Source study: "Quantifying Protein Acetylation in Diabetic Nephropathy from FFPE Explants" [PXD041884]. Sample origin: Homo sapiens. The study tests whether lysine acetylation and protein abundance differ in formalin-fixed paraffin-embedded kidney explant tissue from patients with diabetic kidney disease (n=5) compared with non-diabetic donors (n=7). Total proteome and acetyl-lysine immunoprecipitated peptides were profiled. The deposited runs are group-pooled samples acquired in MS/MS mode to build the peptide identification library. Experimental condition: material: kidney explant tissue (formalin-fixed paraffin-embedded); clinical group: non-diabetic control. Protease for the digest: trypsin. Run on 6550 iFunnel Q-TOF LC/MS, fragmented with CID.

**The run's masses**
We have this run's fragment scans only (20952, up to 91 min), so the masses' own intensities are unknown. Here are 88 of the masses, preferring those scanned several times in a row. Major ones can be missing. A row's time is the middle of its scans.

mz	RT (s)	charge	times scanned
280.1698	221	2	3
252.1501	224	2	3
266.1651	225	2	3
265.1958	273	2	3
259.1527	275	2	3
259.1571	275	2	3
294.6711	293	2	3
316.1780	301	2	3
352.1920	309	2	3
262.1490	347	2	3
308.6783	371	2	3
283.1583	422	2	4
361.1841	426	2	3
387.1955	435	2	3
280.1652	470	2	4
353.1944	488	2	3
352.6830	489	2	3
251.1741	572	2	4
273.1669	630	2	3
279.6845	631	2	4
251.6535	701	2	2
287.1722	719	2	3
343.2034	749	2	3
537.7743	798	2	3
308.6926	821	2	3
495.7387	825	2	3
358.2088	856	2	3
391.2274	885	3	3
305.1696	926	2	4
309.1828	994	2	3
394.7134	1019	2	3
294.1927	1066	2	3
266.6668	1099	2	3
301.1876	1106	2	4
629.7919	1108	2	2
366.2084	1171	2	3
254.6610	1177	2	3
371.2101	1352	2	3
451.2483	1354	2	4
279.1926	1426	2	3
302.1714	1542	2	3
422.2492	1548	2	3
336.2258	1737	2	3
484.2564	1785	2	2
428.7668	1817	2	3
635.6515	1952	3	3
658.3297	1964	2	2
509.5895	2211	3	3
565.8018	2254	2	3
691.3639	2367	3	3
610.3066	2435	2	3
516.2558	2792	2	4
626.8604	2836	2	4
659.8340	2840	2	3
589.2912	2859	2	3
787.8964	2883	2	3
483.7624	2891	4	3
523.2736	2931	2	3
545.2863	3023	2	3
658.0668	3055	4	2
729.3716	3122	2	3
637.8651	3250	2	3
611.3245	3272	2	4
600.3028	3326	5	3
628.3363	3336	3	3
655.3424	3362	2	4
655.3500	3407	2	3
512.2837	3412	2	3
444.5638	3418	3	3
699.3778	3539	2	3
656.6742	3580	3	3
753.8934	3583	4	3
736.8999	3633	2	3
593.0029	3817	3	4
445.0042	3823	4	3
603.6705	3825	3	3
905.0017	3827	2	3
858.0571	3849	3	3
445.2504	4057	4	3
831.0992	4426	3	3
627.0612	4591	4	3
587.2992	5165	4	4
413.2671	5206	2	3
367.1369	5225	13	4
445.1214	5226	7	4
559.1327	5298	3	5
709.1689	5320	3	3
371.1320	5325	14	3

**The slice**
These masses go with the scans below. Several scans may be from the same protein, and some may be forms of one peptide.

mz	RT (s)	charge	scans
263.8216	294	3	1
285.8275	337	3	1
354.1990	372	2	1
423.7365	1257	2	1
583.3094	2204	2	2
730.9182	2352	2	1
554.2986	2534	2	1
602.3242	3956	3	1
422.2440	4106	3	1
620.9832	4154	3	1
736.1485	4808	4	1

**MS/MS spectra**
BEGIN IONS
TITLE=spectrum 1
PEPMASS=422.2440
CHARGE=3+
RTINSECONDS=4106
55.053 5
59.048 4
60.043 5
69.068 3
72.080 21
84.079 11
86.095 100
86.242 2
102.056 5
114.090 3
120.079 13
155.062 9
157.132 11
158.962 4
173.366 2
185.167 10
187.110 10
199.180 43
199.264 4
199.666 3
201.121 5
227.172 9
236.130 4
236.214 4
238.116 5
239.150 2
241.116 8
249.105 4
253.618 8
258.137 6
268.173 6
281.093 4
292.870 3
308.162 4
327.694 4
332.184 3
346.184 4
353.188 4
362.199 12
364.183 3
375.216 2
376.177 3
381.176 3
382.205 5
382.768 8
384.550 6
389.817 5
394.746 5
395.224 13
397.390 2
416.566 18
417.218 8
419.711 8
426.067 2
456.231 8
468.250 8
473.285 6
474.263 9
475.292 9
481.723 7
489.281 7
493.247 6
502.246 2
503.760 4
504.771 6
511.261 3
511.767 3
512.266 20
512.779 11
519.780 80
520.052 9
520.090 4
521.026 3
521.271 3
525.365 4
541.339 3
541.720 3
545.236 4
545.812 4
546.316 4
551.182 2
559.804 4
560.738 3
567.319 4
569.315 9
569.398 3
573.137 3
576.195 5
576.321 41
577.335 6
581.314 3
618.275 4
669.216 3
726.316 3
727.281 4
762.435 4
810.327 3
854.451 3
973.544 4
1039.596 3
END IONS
Marked peaks: none made
Proposed peptides: no peptide assigned

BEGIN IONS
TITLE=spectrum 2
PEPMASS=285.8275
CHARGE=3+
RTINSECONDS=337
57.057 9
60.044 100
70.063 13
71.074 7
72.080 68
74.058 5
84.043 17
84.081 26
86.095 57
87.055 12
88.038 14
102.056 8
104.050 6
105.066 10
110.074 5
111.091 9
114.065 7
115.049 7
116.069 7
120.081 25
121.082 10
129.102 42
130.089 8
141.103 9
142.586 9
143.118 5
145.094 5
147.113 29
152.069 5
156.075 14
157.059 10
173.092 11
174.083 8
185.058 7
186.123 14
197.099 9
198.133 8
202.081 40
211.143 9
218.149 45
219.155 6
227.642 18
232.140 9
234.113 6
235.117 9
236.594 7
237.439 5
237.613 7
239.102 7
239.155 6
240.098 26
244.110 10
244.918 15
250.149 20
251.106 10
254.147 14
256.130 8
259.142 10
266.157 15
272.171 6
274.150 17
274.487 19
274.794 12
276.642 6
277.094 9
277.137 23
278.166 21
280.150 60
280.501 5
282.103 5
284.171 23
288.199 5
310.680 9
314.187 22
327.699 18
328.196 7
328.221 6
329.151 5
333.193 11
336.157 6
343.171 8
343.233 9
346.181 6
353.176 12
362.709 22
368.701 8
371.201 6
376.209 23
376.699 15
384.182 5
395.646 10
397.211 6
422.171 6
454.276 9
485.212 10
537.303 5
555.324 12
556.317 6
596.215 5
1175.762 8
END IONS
Marked peaks:
ion	m/z
a1	60.044
imm(V)	72.080
imm(K-NH3)	84.081
imm(N)	87.055
y1-H2O	129.102
y1-NH3	130.089
y1	147.113
b2-NH3	185.058
b2	202.081
y4(2+)	227.642
y5(2+)	278.166
precursor-NH3(3+)	280.150
y2	284.171
y6(2+)	327.699
b7-H2O(2+)	346.181
y7-NH3(2+)	376.209
b4-H2O	384.182
y4	454.276
y5	555.324
Proposed peptides:
  SNVTAVHK - very high, 99%
Source protein: Isocitrate dehydrogenase [NAD] subunit alpha, mitochondrial (IDH3A, P50213)

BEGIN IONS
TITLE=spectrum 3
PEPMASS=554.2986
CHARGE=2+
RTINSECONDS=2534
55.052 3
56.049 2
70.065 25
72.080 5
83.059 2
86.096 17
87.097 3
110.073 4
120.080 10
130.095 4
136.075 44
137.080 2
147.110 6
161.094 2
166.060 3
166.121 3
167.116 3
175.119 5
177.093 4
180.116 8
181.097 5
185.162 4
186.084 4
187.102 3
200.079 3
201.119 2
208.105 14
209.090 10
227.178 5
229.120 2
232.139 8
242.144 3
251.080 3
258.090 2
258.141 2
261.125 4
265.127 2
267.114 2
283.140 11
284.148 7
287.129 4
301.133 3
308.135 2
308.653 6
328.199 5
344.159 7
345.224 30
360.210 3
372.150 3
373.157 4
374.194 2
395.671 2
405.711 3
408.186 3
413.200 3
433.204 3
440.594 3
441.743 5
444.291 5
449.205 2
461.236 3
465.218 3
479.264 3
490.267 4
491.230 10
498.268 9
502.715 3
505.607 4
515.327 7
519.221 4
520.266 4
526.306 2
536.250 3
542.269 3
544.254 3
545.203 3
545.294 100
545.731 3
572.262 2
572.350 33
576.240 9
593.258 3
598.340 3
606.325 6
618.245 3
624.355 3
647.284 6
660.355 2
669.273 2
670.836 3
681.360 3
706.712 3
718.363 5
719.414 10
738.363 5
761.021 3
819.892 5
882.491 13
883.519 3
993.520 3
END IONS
Marked peaks:
ion	m/z
imm(P)	70.065
imm(V)	72.080
imm(L/I)	86.096
imm(F)	120.080
imm(Y)	136.075
imm(Y)+i	137.080
y1	175.119
b2-H2O	208.105
b2-NH3	209.090
y2	232.139
y3-NH3	328.199
y3	345.224
y7(2+)	360.210
b3-NH3	372.150
y8(2+)	441.743
y4	444.291
y9(2+)	490.267
y5	515.327
b4-NH3	519.221
b4	536.250
precursor-H2O(2+)	545.294
y6	572.350
b5-NH3	576.240
b6-NH3	647.284
y7	719.414
y8	882.491
Proposed peptides:
  QPYFGAVIGR - very high, 99%
Source protein: Galactose mutarotase (GALM, Q96C23)

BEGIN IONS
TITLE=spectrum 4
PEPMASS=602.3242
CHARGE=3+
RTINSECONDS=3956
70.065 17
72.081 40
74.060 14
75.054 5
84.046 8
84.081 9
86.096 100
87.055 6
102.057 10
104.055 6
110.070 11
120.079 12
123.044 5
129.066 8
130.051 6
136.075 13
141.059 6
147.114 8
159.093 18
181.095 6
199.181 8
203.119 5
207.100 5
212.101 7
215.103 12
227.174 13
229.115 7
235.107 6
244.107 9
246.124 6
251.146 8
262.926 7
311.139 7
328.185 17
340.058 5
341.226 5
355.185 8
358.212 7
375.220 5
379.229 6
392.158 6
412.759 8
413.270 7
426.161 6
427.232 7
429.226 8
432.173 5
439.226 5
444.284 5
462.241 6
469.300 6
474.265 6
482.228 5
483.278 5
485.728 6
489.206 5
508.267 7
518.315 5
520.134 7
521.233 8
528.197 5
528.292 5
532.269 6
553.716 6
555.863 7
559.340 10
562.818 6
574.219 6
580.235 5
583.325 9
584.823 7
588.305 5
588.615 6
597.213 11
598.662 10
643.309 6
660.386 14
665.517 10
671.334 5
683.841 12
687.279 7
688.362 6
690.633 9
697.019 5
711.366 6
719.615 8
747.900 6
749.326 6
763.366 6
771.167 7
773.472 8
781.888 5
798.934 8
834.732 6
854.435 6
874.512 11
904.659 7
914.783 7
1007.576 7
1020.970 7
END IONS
Marked peaks:
ion	m/z
imm(V)	72.081
y1(2+)	74.060
imm(K-NH3)	84.081
imm(L/I)	86.096
y1	147.114
imm(W)	159.093
b2	215.103
b3	328.185
y3	375.220
b5	528.292
y5	559.340
y6	660.386
y7	773.472
y8	874.512
Proposed peptides:
  VDIISWGC[Carbamidomethyl]TITALEVK - very high, 99%
Source protein: Galactose mutarotase (GALM, Q96C23)

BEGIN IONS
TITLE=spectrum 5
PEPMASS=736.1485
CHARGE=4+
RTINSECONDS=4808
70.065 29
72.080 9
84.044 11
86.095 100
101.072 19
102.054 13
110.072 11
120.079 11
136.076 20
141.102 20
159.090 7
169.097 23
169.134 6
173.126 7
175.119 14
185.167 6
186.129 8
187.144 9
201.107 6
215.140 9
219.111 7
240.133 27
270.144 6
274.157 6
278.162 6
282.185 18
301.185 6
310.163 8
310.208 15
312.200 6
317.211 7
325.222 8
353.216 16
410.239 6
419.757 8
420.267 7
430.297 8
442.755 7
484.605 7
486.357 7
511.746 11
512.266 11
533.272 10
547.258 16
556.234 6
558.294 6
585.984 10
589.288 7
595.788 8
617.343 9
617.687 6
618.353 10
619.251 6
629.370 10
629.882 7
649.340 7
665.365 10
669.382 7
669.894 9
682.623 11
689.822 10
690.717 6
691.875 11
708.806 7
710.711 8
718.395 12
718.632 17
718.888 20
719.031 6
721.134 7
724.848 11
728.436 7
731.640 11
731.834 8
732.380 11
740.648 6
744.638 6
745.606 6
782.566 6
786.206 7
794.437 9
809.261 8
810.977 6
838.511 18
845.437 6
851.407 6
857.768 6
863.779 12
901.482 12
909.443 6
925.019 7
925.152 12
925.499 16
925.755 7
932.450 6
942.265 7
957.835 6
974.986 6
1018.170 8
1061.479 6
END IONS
Marked peaks:
ion	m/z
imm(P)	70.065
imm(V)	72.080
imm(E-H2O)	84.044
imm(L/I)	86.095
imm(E)	102.054
imm(F)	120.079
a2	141.102
imm(W)	159.090
b2	169.097
y1	175.119
b3	240.133
a4	325.222
b4	353.216
b5	410.239
y7(2+)	419.757
y11(2+)	669.382
precursor-H2O(4+)	731.640
y14(2+)	810.977
y7	838.511
y24(3+)	863.779
y25(3+)	901.482
y16(2+)	925.019
y26(3+)	925.152
Proposed peptides:
  APALGGSFAGLEPMGLLWALEPEKPLVR plus a sodium ion in place of a proton (+21.982 Da), site not determined - low, 40%
  anything else - low, 60%
Source protein: Acyl-coenzyme A thioesterase 1 (ACOT1, Q86TX2) (or a close relative), if the peptide is right

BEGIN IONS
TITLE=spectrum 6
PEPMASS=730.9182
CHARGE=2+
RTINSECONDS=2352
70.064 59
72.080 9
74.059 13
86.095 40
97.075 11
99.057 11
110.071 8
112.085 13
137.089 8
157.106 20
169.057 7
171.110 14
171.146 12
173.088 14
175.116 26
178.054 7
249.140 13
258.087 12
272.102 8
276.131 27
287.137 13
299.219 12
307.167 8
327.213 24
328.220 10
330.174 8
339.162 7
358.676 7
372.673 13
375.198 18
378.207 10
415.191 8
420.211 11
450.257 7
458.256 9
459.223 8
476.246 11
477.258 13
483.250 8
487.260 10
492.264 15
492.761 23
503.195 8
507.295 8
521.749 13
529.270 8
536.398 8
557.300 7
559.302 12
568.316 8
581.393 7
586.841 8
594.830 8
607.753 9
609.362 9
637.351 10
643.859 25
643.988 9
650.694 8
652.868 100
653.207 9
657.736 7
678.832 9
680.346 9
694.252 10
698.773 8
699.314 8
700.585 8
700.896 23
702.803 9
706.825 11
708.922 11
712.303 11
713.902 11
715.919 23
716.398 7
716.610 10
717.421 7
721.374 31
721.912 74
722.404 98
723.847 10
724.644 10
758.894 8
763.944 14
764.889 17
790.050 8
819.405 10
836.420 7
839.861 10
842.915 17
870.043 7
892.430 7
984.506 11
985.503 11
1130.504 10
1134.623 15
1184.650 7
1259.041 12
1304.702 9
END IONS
Marked peaks: none made
Proposed peptides: unidentified

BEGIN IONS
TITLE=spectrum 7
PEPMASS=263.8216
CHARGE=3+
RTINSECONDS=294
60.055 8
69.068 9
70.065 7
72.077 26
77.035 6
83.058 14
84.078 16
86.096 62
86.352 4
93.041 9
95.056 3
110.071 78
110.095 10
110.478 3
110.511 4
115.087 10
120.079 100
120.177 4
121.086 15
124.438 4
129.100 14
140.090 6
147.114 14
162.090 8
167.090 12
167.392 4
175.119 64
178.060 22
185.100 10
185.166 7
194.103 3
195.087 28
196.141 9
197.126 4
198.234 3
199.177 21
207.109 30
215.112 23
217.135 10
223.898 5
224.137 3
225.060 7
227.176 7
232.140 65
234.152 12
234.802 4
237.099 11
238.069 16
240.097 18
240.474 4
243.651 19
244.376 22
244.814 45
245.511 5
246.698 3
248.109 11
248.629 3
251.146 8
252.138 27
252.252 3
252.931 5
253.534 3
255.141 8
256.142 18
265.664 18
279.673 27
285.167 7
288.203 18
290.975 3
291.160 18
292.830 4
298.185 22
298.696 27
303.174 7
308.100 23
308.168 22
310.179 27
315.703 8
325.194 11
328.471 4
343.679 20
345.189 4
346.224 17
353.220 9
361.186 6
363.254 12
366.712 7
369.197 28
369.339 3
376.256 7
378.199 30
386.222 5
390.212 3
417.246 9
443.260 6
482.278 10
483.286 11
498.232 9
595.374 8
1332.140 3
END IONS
Marked peaks:
ion	m/z
imm(L/I)	86.096
imm(H)	110.071
a2	167.090
y1	175.119
y3(2+)	185.100
b2	195.087
y2-NH3	215.112
y2	232.140
y6(3+)	244.814
y5(2+)	298.185
b3	308.168
y6(2+)	366.712
y3	369.197
y4	482.278
y5	595.374
Proposed peptides:
  GHLIHGR - very high, 99%
Source protein: Acid ceramidase (ASAH1, Q13510)

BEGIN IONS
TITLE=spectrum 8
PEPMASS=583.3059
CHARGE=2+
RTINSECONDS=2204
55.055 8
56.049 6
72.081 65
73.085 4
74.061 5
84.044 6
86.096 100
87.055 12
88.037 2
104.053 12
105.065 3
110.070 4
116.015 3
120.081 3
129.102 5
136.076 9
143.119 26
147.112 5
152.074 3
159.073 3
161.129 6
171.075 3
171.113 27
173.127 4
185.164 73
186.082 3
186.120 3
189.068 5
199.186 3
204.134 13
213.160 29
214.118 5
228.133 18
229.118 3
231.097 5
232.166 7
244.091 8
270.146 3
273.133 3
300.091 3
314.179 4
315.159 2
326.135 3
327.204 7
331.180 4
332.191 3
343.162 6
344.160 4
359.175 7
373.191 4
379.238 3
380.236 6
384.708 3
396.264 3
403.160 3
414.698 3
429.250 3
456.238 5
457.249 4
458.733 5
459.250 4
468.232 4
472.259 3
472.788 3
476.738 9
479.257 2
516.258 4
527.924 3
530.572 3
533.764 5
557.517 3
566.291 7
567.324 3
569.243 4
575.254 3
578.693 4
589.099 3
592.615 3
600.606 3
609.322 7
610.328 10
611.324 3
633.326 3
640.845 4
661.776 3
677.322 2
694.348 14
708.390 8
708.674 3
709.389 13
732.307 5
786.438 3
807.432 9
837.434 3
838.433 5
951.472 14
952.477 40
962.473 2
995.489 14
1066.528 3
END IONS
Marked peaks:
ion	m/z
imm(V)	72.081
imm(V)+i	73.085
imm(Q-NH3)	84.044
imm(L/I)	86.096
imm(M)	104.053
imm(F)	120.081
y1-H2O	129.102
a2	143.119
y1	147.112
b2	171.113
GM internal	189.068
y2	204.134
b3	228.133
y3-H2O	314.179
a4	331.180
y3	332.191
b4	359.175
MLQ internal	373.191
b5	472.259
y4	479.257
y10(2+)	533.764
y5	566.291
y6-NH3	677.322
y6	694.348
y7	807.432
b9	962.473
y9	995.489
y10	1066.528
Proposed peptides:
  VAGMLQSFQGK - very high, 99%
Source protein: NADH-ubiquinone oxidoreductase 75 kDa subunit, mitochondrial (NDUFS1, P28331)

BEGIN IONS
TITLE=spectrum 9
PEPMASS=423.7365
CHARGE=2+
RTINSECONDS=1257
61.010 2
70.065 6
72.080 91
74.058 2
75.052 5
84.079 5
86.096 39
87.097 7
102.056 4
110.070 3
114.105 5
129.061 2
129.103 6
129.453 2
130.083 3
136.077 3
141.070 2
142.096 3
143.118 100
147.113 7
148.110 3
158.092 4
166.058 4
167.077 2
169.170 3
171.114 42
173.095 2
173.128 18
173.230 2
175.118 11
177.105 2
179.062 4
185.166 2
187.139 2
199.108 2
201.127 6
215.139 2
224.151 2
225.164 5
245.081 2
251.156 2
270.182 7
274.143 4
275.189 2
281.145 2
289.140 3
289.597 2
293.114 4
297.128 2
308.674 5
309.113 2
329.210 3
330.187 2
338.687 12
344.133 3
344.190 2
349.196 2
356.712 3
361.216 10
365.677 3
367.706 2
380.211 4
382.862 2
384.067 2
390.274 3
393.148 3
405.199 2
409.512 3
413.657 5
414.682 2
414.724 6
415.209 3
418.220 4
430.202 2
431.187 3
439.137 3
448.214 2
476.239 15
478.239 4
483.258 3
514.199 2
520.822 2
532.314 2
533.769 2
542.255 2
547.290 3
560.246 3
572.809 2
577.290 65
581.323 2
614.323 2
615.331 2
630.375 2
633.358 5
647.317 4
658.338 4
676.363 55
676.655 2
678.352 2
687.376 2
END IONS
Marked peaks:
ion	m/z
imm(V)	72.080
imm(L/I)	86.096
a2	143.118
y1-NH3	158.092
b2	171.114
y1	175.118
b3	270.182
y6(2+)	338.687
y3-NH3	344.190
y3	361.216
y4	476.239
y5	577.290
y6	676.363
Proposed peptides:
  GIVTDSVR - high, 95%
Source protein: Nidogen-1 (NID1, P14543)

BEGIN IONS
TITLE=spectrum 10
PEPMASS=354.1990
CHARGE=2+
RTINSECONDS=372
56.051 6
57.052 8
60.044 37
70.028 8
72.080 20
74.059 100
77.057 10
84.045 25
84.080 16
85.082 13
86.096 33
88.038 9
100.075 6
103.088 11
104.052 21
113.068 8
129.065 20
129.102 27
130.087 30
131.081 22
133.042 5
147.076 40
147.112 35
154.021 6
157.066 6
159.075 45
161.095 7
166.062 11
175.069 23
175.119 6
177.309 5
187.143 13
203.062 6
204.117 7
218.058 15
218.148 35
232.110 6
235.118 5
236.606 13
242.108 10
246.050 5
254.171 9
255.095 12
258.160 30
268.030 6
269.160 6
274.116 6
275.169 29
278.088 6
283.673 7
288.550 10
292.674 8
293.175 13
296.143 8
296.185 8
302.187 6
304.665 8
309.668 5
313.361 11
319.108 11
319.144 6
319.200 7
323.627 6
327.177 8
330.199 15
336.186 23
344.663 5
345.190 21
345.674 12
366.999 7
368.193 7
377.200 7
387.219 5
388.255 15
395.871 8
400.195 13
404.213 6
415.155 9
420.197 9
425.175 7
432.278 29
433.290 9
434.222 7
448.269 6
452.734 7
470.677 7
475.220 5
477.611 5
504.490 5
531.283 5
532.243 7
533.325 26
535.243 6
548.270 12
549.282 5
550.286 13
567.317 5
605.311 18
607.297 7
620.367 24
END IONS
Marked peaks:
ion	m/z
a1	60.044
imm(T)	74.059
imm(K-NH3)	84.080
imm(L/I)	86.096
y1-H2O	129.102
y1-NH3	130.087
a2	147.076
y1	147.112
b2	175.069
y2	218.148
y5-H2O(2+)	258.160
y3	319.200
precursor-H2O(2+)	345.190
TITA internal	387.219
y4	432.278
y5	533.325
y6	620.367
Proposed peptides:
  SSTITAK - very high, 99%
Source protein: Tenascin (TNC, P24821)

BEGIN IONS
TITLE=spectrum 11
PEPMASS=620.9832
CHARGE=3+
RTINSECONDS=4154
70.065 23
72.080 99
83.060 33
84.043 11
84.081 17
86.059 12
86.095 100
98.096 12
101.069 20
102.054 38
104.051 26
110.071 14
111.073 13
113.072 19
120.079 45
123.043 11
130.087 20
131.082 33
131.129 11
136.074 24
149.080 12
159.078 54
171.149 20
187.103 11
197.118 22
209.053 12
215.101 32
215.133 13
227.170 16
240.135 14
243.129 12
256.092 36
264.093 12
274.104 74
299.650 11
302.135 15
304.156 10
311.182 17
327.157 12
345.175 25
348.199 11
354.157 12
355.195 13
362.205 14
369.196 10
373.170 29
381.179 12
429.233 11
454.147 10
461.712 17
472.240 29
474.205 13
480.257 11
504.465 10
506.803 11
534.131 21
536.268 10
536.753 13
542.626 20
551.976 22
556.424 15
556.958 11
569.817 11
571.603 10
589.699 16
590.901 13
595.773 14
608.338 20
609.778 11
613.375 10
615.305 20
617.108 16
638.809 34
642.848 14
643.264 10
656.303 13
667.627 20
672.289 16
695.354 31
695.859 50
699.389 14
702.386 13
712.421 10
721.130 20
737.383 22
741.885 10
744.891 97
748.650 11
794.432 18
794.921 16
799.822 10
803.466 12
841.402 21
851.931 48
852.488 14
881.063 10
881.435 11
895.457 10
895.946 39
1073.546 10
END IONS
Marked peaks:
ion	m/z
imm(V)	72.080
imm(E-H2O)	84.043
imm(K-NH3)	84.081
imm(L/I)	86.095
imm(E)	102.054
imm(F)	120.079
y1-NH3	130.087
a2	131.082
imm(Y)	136.074
b2	159.078
DV internal	215.101
b3-H2O	256.092
b3	274.104
SDV internal	302.135
a4	345.175
y6(2+)	369.196
b4	373.170
b5	472.240
y5	608.338
precursor-NH3(3+)	615.305
y11(2+)	638.809
y12(2+)	695.354
y12(2+)+i	695.859
y6	737.383
y13(2+)	744.891
y14(2+)	794.432
y15(2+)	851.931
y16(2+)	895.457
Proposed peptides:
  ASDVVLGFAELEGYLQK, carrying a sodium ion in place of a proton (+21.982 Da) at an undetermined site - high, 90%
Source protein: Galactose mutarotase (GALM, Q96C23)

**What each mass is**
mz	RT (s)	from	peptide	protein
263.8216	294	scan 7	GHLIHGR	ASAH1
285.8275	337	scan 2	SNVTAVHK	IDH3A
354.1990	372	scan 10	SSTITAK	TNC
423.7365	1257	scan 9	GIVTDSVR	NID1
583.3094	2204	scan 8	VAGMLQSFQGK	NDUFS1
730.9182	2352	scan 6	unknown	-
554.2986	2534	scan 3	QPYFGAVIGR	GALM
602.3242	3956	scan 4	VDIISWGC[Carbamidomethyl]TITALEVK	GALM
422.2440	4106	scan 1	unknown	-
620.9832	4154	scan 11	ASDVVLGFAELEGYLQK, carrying a sodium ion in place of a proton (+21.982 Da) at an undetermined site	GALM
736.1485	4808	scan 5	APALGGSFAGLEPMGLLWALEPEKPLVR with a sodium ion in place of a proton (+21.982 Da) (unlocalised) (only a guess)	ACOT1 (or a close relative), if the peptide is right

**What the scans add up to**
- Scans 3, 4 and 11: 3 peptides of Galactose mutarotase (GALM, Q96C23). These scans cover residues 31-46 and 52-78 of its 342 residues.